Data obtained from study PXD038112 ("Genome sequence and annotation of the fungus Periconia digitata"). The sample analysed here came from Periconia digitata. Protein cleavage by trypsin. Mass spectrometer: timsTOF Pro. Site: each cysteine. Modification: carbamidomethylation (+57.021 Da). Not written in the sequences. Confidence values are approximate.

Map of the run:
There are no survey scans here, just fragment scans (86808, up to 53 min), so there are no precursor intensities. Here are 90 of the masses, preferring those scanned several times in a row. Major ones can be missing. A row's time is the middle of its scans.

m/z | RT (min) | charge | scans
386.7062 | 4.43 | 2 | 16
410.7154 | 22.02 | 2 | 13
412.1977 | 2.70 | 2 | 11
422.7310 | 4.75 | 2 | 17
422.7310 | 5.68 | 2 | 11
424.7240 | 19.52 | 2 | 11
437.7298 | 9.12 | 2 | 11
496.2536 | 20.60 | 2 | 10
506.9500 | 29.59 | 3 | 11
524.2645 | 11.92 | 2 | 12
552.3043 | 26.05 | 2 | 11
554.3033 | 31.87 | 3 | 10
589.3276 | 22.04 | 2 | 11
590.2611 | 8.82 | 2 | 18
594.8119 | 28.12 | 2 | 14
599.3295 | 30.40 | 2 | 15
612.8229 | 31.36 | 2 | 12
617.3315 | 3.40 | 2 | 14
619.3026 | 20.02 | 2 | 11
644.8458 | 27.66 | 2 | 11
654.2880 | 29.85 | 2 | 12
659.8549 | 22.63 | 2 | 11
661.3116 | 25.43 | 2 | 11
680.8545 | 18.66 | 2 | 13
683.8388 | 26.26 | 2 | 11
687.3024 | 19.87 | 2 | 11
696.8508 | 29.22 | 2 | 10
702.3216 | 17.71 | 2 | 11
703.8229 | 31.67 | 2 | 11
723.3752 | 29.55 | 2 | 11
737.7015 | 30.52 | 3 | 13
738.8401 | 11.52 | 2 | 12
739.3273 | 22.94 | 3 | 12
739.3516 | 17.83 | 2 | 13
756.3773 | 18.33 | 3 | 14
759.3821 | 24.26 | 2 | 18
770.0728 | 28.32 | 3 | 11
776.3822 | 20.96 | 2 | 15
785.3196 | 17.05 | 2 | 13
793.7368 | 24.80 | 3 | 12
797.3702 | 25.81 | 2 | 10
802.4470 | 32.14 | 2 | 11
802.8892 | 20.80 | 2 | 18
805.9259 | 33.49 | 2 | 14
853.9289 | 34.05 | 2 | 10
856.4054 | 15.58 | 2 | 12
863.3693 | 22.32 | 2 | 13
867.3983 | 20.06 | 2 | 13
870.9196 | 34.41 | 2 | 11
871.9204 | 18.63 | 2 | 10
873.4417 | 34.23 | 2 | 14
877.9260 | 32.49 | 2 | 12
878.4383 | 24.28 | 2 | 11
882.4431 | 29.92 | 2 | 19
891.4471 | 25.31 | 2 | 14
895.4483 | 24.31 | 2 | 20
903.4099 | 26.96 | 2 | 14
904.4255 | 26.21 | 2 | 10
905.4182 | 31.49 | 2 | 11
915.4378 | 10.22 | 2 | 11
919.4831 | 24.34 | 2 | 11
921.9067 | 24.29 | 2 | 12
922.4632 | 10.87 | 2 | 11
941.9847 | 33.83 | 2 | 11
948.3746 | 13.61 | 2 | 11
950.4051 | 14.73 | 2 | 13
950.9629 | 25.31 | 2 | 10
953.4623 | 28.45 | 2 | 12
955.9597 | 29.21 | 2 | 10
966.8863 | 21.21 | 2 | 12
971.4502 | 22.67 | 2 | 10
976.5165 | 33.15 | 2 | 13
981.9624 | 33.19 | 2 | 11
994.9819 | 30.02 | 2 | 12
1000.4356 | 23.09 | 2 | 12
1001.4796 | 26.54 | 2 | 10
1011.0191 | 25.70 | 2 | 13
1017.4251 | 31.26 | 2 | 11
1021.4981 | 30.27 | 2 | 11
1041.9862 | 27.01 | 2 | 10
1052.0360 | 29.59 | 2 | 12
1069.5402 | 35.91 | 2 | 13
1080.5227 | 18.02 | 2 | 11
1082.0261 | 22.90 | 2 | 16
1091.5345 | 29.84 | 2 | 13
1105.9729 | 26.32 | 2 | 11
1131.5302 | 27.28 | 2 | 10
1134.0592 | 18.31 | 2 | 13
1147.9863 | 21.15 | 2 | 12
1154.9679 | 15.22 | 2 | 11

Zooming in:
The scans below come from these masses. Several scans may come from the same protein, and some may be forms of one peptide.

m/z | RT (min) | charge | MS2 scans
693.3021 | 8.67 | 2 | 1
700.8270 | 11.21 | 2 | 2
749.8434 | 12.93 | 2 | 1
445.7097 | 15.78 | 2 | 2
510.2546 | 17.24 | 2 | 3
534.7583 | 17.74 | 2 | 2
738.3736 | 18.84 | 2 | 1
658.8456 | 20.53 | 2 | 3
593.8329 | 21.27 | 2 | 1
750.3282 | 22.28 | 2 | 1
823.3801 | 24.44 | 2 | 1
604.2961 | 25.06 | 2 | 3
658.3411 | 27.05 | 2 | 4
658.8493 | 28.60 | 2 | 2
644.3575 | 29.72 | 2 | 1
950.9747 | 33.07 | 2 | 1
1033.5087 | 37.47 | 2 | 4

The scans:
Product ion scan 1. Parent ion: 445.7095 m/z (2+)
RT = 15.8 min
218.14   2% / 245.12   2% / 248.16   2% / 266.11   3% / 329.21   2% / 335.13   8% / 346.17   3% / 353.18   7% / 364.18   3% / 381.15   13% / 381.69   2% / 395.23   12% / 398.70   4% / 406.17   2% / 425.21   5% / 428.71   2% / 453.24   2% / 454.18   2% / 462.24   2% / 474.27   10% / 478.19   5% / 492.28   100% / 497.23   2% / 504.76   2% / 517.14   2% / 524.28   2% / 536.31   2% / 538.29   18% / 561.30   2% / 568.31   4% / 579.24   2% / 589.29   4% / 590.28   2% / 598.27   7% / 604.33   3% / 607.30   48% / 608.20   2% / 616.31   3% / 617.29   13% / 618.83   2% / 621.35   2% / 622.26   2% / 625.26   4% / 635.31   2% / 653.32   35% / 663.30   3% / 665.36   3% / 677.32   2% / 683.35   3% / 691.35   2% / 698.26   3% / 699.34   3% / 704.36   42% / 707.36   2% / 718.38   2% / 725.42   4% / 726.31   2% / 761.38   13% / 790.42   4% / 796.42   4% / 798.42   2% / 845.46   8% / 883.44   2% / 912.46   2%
Proposed peptide: EGPDPFTK (99%)
Source protein: Uncharacterized protein (PDIGIT_LOCUS6333, A0A9W4UC46)
Marked peaks: 248.16 y2, 395.23 y3, 492.28 y4, 607.30 y5, 704.36 y6, 761.38 y7, 589.29 y5-H2O, 590.28 y5-NH3, 266.11 b3-H2O, 478.19 b5-H2O, 625.26 b6-H2O, 726.31 b7-H2O

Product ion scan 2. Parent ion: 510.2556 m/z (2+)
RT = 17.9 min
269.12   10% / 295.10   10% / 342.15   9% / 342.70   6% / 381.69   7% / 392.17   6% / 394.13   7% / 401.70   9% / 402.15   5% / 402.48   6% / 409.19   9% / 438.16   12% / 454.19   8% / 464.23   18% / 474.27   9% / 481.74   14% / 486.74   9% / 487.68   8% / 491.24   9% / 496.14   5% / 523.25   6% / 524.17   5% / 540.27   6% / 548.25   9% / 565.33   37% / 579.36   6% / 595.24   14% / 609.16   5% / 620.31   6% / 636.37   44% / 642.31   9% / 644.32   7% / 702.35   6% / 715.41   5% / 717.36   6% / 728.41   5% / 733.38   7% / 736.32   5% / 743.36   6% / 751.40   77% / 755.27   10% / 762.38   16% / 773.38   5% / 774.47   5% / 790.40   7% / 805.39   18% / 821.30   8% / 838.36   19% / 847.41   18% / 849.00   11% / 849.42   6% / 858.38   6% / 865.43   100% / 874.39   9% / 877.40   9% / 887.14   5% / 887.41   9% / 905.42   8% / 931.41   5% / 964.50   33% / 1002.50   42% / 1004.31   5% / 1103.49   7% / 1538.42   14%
Proposed peptide: GPNDAGLFTK (99%)
Source protein: Flavin-containing monooxygenase (PDIGIT_LOCUS9738, A0A9W4XLR5)
Marked peaks: 565.33 y5, 636.37 y6, 751.40 y7, 865.43 y8, 481.74 y9^2, 733.38 y7-H2O, 438.16 b5-NH3

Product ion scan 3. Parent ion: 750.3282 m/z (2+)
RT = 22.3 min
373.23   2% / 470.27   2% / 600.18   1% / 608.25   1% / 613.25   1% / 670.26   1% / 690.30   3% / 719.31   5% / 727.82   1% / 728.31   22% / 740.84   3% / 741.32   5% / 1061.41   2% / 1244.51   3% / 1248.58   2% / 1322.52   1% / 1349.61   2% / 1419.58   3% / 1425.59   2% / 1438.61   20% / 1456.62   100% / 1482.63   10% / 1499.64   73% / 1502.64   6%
Proposed peptide: no reliable match

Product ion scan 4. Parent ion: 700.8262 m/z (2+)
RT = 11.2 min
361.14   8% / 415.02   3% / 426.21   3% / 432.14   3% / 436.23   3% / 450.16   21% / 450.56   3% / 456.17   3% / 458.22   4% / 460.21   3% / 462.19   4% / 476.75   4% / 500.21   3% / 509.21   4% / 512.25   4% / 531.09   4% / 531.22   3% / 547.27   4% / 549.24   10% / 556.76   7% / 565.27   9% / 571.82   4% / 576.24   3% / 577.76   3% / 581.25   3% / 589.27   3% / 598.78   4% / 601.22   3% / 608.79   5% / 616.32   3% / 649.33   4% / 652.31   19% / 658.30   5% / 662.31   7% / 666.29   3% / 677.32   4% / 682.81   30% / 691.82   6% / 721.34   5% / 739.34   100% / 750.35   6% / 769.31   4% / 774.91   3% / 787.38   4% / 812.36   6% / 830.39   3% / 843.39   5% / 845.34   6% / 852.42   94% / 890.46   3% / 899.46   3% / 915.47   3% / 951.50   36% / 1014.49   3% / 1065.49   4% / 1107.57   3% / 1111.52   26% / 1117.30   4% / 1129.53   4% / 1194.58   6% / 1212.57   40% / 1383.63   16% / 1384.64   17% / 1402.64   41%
Proposed peptide: STTCVISSESTTK (99%)
Source protein: Flavin-containing monooxygenase (PDIGIT_LOCUS9738, A0A9W4XLR5)
Marked peaks: 436.23 y4, 652.31 y6, 739.34 y7, 852.42 y8, 951.50 y9, 1111.52 y10, 1212.57 y11, 450.16 b4, 549.24 b5, 662.31 b6, 547.27 y5-H2O, 721.34 y7-H2O, 1194.58 y11-H2O, 531.22 b5-H2O, 691.82 precursor-H2O^2, 460.21 int CVIS

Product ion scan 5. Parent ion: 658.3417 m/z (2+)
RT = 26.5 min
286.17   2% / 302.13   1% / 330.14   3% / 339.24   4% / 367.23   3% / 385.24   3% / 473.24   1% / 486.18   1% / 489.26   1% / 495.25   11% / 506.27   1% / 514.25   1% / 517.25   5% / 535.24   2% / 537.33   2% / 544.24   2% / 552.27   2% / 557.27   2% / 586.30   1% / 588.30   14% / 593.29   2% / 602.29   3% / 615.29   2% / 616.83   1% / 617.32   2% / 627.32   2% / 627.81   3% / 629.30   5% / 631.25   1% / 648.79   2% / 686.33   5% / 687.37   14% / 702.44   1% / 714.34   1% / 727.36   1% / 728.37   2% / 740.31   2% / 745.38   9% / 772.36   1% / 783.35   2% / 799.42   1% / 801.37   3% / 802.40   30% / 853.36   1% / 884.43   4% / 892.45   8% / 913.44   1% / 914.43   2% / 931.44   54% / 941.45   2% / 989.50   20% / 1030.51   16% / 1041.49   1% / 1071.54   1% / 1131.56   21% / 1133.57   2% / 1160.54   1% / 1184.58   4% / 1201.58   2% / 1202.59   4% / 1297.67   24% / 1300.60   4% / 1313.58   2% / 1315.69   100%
Proposed peptide: LATVEDVADQVR (99%)
Source protein: Granaticin polyketide synthase ketoacyl reductase 2 (PDIGIT_LOCUS7689, A0A9W4XRA1)
Marked peaks: 588.30 y5, 687.37 y6, 802.40 y7, 931.44 y8, 1030.51 y9, 1131.56 y10, 1202.59 y11, 286.17 b3, 385.24 b4, 629.30 b6, 728.37 b7, 799.42 b8, 914.43 b9, 913.44 y8-H2O, 557.27 y10-H2O^2, 1184.58 y11-H2O, 593.29 y11-NH3^2, 367.23 b4-H2O

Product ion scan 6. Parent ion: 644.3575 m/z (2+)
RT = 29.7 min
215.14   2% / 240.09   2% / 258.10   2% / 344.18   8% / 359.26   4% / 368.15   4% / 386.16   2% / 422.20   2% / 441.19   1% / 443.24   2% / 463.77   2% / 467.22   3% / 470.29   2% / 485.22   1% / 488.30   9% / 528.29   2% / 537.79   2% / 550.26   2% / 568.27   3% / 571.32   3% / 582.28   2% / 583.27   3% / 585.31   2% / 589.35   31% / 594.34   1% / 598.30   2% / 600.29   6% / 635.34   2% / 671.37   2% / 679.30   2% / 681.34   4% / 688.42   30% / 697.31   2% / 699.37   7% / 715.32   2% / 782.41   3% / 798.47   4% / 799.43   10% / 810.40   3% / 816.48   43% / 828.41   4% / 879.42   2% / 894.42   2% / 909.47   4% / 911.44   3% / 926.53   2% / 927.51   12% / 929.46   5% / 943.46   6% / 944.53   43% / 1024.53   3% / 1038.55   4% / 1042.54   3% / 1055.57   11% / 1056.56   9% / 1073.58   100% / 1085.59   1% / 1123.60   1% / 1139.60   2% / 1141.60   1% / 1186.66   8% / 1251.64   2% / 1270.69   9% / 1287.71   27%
Proposed peptide: TIEQQVTELVK (99%)
Source protein: Ribosomal protein/NADH dehydrogenase domain-containing protein (PDIGIT_LOCUS1263, A0A9W4U1F3)
Marked peaks: 359.26 y3, 488.30 y4, 589.35 y5, 688.42 y6, 816.48 y7, 944.53 y8, 1073.58 y9, 1186.66 y10, 215.14 b2, 344.18 b3, 600.29 b5, 699.37 b6, 929.46 b8, 1042.54 b9, 1141.60 b10, 470.29 y4-H2O, 798.47 y7-H2O, 926.53 y8-H2O, 927.51 y8-NH3, 463.77 y8-H2O^2, 1055.57 y9-H2O, 1056.56 y9-NH3, 528.29 y9-H2O^2, 582.28 b5-H2O, 583.27 b5-NH3, 782.41 b7-H2O, 911.44 b8-H2O, 1024.53 b9-H2O, 1123.60 b10-H2O, 671.37 a6, 635.34 precursor-H2O^2, 1287.71 precursor

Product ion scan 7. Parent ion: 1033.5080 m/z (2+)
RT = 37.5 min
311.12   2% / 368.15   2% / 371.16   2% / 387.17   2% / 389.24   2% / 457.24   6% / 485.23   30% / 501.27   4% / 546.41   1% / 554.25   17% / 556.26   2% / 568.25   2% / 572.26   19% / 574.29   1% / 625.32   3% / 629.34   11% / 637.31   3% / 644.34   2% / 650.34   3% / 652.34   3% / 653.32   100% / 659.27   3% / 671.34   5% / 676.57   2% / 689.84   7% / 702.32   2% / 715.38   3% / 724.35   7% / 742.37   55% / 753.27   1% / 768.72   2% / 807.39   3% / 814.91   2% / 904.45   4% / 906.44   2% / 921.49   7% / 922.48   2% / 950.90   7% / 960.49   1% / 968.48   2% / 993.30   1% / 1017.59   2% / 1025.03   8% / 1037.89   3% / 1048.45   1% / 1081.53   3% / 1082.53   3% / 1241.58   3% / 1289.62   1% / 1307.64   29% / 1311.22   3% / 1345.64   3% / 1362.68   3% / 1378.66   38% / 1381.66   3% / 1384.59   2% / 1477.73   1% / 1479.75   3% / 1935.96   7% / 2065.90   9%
Proposed peptide: unknown

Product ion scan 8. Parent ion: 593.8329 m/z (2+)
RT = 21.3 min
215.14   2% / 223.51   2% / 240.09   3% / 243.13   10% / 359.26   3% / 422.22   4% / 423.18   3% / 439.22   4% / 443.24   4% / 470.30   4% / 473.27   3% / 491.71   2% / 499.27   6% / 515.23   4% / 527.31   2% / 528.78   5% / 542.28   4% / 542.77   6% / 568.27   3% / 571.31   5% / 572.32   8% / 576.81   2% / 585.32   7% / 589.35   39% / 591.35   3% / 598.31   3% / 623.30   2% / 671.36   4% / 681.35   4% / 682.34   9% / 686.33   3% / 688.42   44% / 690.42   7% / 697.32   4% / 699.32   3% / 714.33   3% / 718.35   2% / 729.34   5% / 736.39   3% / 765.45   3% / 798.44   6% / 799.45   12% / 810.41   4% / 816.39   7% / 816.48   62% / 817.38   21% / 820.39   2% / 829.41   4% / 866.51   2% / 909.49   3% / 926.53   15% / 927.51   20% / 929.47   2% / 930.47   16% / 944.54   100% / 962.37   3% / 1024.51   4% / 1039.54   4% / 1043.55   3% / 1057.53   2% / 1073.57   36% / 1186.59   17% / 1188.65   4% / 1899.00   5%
Compared with scan 6, the neutral mass is about 101.05 Da lighter. The peaks in common include scan 6's y3, y5, y6, y7, y8 and y9. Moved by the same mass: scan 6's b3 to 243.13 (b2 here), b6 to 598.31 (b5 here).
Proposed peptide: IEQQVTELVK (99%)
Source protein: Ribosomal protein/NADH dehydrogenase domain-containing protein (PDIGIT_LOCUS1263, A0A9W4U1F3)
Marked peaks: 359.26 y3, 589.35 y5, 688.42 y6, 816.48 y7, 944.54 y8, 1073.57 y9, 243.13 b2, 598.31 b5, 470.30 y4-H2O, 572.32 y5-NH3, 799.45 y7-NH3, 926.53 y8-H2O, 927.51 y8-NH3, 528.78 y9-NH3^2, 681.35 b6-H2O, 682.34 b6-NH3, 215.14 a2, 585.32 precursor-NH3^2, 443.24 int VTEL

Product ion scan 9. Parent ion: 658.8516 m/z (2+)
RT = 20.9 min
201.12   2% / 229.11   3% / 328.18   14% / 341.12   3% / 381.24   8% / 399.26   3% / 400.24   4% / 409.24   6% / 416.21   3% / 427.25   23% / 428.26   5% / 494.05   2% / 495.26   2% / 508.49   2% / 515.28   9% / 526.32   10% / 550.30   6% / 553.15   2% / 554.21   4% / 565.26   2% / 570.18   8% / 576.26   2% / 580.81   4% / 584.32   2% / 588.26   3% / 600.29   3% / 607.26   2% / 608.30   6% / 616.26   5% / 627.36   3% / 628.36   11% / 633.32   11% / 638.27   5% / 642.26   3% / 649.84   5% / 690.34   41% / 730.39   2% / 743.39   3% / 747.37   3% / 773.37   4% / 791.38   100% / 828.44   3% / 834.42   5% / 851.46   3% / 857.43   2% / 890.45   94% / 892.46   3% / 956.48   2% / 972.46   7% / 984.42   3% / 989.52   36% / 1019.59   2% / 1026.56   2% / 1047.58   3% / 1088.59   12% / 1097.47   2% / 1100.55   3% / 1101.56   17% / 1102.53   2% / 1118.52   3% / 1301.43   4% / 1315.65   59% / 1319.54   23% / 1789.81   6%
Proposed peptide: LDVVVSNAGWTR (90%)
Source protein: Granaticin polyketide synthase ketoacyl reductase 2 (PDIGIT_LOCUS7689, A0A9W4XRA1)
Marked peaks: 791.38 y7, 890.45 y8, 989.52 y9, 495.26 y9^2, 1088.59 y10, 328.18 b3, 427.25 b4, 526.32 b5, 773.37 y7-H2O, 409.24 b4-H2O, 201.12 a2, 649.84 precursor-H2O^2

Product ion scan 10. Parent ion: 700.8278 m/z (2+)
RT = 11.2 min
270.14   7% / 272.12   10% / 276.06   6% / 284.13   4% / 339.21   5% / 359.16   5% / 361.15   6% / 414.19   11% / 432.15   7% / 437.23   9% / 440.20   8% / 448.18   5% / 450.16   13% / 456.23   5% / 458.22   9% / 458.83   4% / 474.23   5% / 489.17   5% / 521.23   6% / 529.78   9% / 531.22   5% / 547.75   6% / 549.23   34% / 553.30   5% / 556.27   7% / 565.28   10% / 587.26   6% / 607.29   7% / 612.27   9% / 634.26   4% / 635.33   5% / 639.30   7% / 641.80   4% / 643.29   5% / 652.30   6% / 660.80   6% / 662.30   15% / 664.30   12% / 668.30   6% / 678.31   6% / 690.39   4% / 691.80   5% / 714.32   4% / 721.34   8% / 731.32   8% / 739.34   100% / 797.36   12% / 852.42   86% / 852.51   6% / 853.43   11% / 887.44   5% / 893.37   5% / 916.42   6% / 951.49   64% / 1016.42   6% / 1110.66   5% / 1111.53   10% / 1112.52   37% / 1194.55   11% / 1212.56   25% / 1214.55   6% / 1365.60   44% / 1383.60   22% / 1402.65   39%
Same precursor as scan 4 and at about the same time. Recurring here: scan 4's b4, b6, y6, y7, y8, y9, y10 and y11.
Proposed peptide: STTCVISSESTTK (99%)
Source protein: Flavin-containing monooxygenase (PDIGIT_LOCUS9738, A0A9W4XLR5)
Marked peaks: 565.28 y5, 652.30 y6, 739.34 y7, 852.42 y8, 951.49 y9, 1111.53 y10, 556.27 y10^2, 1212.56 y11, 450.16 b4, 549.23 b5, 662.30 b6, 721.34 y7-H2O, 547.75 y10-NH3^2, 1194.55 y11-H2O, 272.12 b3-H2O, 432.15 b4-H2O, 531.22 b5-H2O, 521.23 a5, 474.23 int TCVI

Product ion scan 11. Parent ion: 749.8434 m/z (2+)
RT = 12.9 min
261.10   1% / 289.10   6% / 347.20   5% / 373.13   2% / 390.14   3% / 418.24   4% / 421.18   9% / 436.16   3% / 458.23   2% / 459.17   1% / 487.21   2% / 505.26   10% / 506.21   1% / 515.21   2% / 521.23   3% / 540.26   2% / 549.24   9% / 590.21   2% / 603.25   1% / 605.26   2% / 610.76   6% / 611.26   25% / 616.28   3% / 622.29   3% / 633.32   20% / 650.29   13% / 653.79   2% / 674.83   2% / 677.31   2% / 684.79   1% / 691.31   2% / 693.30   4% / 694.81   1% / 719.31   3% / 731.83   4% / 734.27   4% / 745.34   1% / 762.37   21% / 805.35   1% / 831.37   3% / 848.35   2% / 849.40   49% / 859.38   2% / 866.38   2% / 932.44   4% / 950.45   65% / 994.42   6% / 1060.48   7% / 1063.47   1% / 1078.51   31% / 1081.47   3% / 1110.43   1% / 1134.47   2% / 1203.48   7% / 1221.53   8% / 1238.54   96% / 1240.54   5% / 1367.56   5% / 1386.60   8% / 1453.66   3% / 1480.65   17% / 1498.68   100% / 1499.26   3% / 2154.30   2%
Proposed peptide: LFCQTSEQSAATR (99%)
Source protein: Ribosomal protein/NADH dehydrogenase domain-containing protein (PDIGIT_LOCUS1263, A0A9W4U1F3)
Marked peaks: 347.20 y3, 418.24 y4, 505.26 y5, 633.32 y6, 762.37 y7, 849.40 y8, 950.45 y9, 1078.51 y10, 1238.54 y11, 693.30 y12^2, 421.18 b3, 549.24 b4, 650.29 b5, 866.38 b7, 994.42 b8, 1081.47 b9, 745.34 y7-NH3, 831.37 y8-H2O, 932.44 y9-H2O, 1060.48 y10-H2O, 1221.53 y11-NH3, 610.76 y11-H2O^2, 611.26 y11-NH3^2, 1367.56 y12-H2O, 684.79 y12-NH3^2, 719.31 b6-H2O, 848.35 b7-H2O, 1063.47 b9-H2O, 1134.47 b10-H2O, 622.29 a5, 1498.68 precursor, 261.10 int CQ-CO, 289.10 int CQ, 390.14 int CQT, 436.16 int FCQ

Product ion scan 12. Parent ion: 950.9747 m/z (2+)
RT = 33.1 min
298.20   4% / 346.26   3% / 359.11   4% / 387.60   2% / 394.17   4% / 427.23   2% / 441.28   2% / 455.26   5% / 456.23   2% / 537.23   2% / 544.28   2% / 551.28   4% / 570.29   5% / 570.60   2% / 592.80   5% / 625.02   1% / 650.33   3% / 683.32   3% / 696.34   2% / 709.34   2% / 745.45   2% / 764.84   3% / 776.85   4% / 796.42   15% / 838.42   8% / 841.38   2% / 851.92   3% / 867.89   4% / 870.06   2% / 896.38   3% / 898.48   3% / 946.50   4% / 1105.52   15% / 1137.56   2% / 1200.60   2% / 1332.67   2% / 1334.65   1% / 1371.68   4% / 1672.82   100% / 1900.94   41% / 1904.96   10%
Proposed peptide: VEPGSVNIPLGEFPASCK (90%)
Source protein: Flavin-containing monooxygenase (PDIGIT_LOCUS9738, A0A9W4XLR5)
Marked peaks: 394.17 y3, 709.34 y6, 1105.52 y10, 1332.67 y12, 1672.82 y16, 796.42 b8, 1200.60 y11-H2O, 551.28 b6-H2O, 1900.94 precursor

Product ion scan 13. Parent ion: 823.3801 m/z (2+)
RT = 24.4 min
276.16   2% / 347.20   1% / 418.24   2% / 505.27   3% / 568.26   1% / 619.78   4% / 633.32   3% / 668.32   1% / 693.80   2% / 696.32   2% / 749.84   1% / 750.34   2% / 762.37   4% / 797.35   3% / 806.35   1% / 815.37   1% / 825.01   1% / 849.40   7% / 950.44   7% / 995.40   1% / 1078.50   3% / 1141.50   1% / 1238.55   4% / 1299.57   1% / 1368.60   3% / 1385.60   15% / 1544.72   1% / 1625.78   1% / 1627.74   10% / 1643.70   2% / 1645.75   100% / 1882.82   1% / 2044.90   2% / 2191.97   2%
Against scan 11, the neutral mass is about 147.07 Da heavier. The peaks in common include that scan's y4, y5, y6, y7, y8, y9, y10 and y11. Shifted by that mass: that scan's b3 to 568.26 (b4 here), b4 to 696.32 (b5 here), b5 to 797.35 (b6 here), b8 to 1141.50 (b9 here).
Proposed peptide: FLFCQTSEQSAATR (99%)
Source protein: Ribosomal protein/NADH dehydrogenase domain-containing protein (PDIGIT_LOCUS1263, A0A9W4U1F3)
Marked peaks: 276.16 y2, 347.20 y3, 418.24 y4, 505.27 y5, 633.32 y6, 762.37 y7, 849.40 y8, 950.44 y9, 1078.50 y10, 1238.55 y11, 619.78 y11^2, 1385.60 y12, 749.84 y13^2, 568.26 b4, 696.32 b5, 797.35 b6, 1141.50 b9, 1299.57 b11, 1368.60 y12-NH3, 668.32 a5, 1645.75 precursor, 750.34 y13^2 M+1

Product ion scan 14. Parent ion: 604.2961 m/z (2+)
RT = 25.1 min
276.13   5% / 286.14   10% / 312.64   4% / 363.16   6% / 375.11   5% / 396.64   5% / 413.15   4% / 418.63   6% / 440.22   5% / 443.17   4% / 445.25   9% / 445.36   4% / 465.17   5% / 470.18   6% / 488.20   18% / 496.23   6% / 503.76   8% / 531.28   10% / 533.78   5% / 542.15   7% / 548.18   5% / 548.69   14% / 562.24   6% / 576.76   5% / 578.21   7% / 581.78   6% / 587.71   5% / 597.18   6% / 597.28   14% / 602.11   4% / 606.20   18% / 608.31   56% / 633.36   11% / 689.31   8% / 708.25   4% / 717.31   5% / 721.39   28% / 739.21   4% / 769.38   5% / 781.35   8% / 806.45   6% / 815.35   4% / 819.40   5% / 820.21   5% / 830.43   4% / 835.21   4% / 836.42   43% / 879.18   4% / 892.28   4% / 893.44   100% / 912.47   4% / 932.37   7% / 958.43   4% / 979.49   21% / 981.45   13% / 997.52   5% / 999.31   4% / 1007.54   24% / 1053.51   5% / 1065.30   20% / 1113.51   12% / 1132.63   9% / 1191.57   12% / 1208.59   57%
Proposed peptide: not identified

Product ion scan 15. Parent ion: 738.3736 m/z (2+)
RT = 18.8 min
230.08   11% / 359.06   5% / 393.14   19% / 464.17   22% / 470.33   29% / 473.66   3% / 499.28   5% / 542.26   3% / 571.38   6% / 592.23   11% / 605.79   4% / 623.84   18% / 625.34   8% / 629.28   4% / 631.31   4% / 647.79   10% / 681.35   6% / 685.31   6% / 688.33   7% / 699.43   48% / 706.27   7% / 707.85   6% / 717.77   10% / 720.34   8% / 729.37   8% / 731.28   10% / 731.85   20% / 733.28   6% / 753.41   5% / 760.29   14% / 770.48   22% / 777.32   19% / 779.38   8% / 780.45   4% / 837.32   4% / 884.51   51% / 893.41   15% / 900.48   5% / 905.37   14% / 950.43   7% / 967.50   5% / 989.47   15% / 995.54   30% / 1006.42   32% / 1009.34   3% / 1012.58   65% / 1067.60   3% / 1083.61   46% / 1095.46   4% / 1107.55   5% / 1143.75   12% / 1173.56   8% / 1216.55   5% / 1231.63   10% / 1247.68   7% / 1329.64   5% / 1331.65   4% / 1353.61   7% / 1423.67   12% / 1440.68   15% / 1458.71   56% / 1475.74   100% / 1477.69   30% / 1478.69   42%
Proposed peptide: NDYAQNAQTPIIK (99%)
Source protein: Uncharacterized protein (PDIGIT_LOCUS6333, A0A9W4UC46)
Marked peaks: 470.33 y4, 571.38 y5, 699.43 y6, 770.48 y7, 884.51 y8, 1012.58 y9, 1083.61 y10, 623.84 y11^2, 681.35 y12^2, 230.08 b2, 393.14 b3, 464.17 b4, 592.23 b5, 706.27 b6, 777.32 b7, 905.37 b8, 1006.42 b9, 1216.55 b11, 1329.64 b12, 995.54 y9-NH3, 760.29 b7-NH3, 729.37 precursor-H2O^2, 1475.74 precursor

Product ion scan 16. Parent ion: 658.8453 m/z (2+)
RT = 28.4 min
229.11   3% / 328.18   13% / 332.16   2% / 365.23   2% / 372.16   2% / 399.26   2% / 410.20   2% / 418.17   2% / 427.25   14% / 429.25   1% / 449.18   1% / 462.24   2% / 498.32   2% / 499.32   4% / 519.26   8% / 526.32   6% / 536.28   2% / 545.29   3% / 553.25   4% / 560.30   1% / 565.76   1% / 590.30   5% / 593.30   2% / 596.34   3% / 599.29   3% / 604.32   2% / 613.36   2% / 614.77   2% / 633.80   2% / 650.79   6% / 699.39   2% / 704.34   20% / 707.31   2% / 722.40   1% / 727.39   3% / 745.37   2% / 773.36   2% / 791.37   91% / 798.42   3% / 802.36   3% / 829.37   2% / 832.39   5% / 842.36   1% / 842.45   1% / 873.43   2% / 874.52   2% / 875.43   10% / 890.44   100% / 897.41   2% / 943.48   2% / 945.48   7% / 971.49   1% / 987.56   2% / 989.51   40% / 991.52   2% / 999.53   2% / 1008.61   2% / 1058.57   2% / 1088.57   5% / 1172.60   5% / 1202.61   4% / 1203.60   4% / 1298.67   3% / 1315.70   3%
The same precursor as scan 9, but 8 min later. Recurring here: scan 9's b3, b4, b5, y7, y8, y9 and y10.
Proposed peptide: LDVVVSNAGWTR (99%)
Source protein: Granaticin polyketide synthase ketoacyl reductase 2 (PDIGIT_LOCUS7689, A0A9W4XRA1)
Marked peaks: 462.24 y3, 519.26 y4, 590.30 y5, 704.34 y6, 791.37 y7, 890.44 y8, 989.51 y9, 1088.57 y10, 1203.60 y11, 328.18 b3, 427.25 b4, 526.32 b5, 613.36 b6, 727.39 b7, 798.42 b8, 773.36 y7-H2O, 971.49 y9-H2O, 536.28 y10-NH3^2, 593.30 y11-H2O^2, 399.26 a4, 498.32 a5

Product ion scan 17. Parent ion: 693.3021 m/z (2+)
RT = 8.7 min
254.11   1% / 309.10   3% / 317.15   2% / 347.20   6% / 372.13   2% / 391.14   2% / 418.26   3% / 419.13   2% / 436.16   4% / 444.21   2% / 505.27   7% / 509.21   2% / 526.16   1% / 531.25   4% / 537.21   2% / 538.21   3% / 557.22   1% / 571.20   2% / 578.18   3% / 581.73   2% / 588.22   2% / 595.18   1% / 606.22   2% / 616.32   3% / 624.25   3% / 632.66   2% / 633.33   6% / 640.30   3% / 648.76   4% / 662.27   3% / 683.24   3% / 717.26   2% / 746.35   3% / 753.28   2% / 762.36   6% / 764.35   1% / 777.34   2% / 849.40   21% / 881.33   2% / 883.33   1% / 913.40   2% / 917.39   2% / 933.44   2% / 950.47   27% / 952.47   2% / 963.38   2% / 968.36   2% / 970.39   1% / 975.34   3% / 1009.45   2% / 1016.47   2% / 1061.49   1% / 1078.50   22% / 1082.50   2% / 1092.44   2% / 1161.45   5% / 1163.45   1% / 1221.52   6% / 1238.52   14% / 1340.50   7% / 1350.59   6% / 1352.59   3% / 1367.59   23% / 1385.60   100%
Compared with scan 11, this peptide measures about 113.08 Da lighter. Shared peaks include scan 11's y3, y5, y6, y7, y8, y10 and y11. Shifted by that mass: that scan's b4 to 436.16 (b3 here), b5 to 537.21 (b4 here), b7 to 753.28 (b6 here), b8 to 881.33 (b7 here).
Proposed peptide: FCQTSEQSAATR (99%)
Source protein: Ribosomal protein/NADH dehydrogenase domain-containing protein (PDIGIT_LOCUS1263, A0A9W4U1F3)
Marked peaks: 347.20 y3, 505.27 y5, 633.33 y6, 762.36 y7, 849.40 y8, 1078.50 y10, 1238.52 y11, 436.16 b3, 537.21 b4, 624.25 b5, 753.28 b6, 881.33 b7, 968.36 b8, 616.32 y6-NH3, 933.44 y9-NH3, 1061.49 y10-NH3, 531.25 y10-NH3^2, 1221.52 y11-NH3, 419.13 b3-NH3, 1092.44 b10-H2O, 509.21 a4, 1385.60 precursor

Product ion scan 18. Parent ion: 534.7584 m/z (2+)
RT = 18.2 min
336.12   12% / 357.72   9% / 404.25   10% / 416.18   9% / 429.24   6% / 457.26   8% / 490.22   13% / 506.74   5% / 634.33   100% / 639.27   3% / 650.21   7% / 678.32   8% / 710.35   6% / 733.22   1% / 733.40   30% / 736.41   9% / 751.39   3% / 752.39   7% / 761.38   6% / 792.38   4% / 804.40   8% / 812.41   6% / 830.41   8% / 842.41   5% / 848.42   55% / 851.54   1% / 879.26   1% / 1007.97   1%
Proposed peptide: GYDVTMVQR (90%)
Source protein: Flavin-containing monooxygenase (PDIGIT_LOCUS9738, A0A9W4XLR5)
Marked peaks: 634.33 y5, 733.40 y6, 848.42 y7, 336.12 b3, 830.41 y7-H2O

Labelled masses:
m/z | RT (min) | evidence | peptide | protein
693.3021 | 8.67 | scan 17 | FCQTSEQSAATR | Ribosomal protein/NADH dehydrogenase domain-containing protein (A0A9W4U1F3)
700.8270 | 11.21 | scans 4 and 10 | STTCVISSESTTK | Flavin-containing monooxygenase (A0A9W4XLR5)
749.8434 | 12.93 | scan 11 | LFCQTSEQSAATR | Ribosomal protein/NADH dehydrogenase domain-containing protein (A0A9W4U1F3)
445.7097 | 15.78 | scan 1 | EGPDPFTK | Uncharacterized protein (A0A9W4UC46)
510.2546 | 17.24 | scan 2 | GPNDAGLFTK | Flavin-containing monooxygenase (A0A9W4XLR5)
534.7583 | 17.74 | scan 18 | GYDVTMVQR | Flavin-containing monooxygenase (A0A9W4XLR5)
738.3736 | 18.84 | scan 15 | NDYAQNAQTPIIK | Uncharacterized protein (A0A9W4UC46)
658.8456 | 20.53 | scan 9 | LDVVVSNAGWTR | Granaticin polyketide synthase ketoacyl reductase 2 (A0A9W4XRA1)
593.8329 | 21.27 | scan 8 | IEQQVTELVK | Ribosomal protein/NADH dehydrogenase domain-containing protein (A0A9W4U1F3)
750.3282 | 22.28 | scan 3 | unknown | -
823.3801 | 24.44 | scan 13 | FLFCQTSEQSAATR | Ribosomal protein/NADH dehydrogenase domain-containing protein (A0A9W4U1F3)
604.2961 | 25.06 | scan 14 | unknown | -
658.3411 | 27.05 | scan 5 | LATVEDVADQVR | Granaticin polyketide synthase ketoacyl reductase 2 (A0A9W4XRA1)
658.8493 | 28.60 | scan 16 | LDVVVSNAGWTR | Granaticin polyketide synthase ketoacyl reductase 2 (A0A9W4XRA1)
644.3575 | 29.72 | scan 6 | TIEQQVTELVK | Ribosomal protein/NADH dehydrogenase domain-containing protein (A0A9W4U1F3)
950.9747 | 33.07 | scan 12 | VEPGSVNIPLGEFPASCK | Flavin-containing monooxygenase (A0A9W4XLR5)
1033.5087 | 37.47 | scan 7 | unknown | -

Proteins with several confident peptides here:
- Scans 1 and 15: 2 peptides of Uncharacterized protein (PDIGIT_LOCUS6333, A0A9W4UC46). These scans cover residues 119-126 and 133-145 of its 241 residues.
- Scans 2, 4, 10, 12 and 18: 4 peptides of Flavin-containing monooxygenase (PDIGIT_LOCUS9738, A0A9W4XLR5). These scans cover residues 13-30, 404-425 and 486-495 of its 626 residues.
- Scans 5, 9 and 16: 2 peptides of Granaticin polyketide synthase ketoacyl reductase 2 (PDIGIT_LOCUS7689, A0A9W4XRA1). These scans cover residues 90-101 and 221-232 of its 253 residues.
- Scans 6, 8, 11, 13 and 17: 5 peptides of Ribosomal protein/NADH dehydrogenase domain-containing protein (PDIGIT_LOCUS1263, A0A9W4U1F3). These scans cover residues 16-29 and 81-91 of its 94 residues.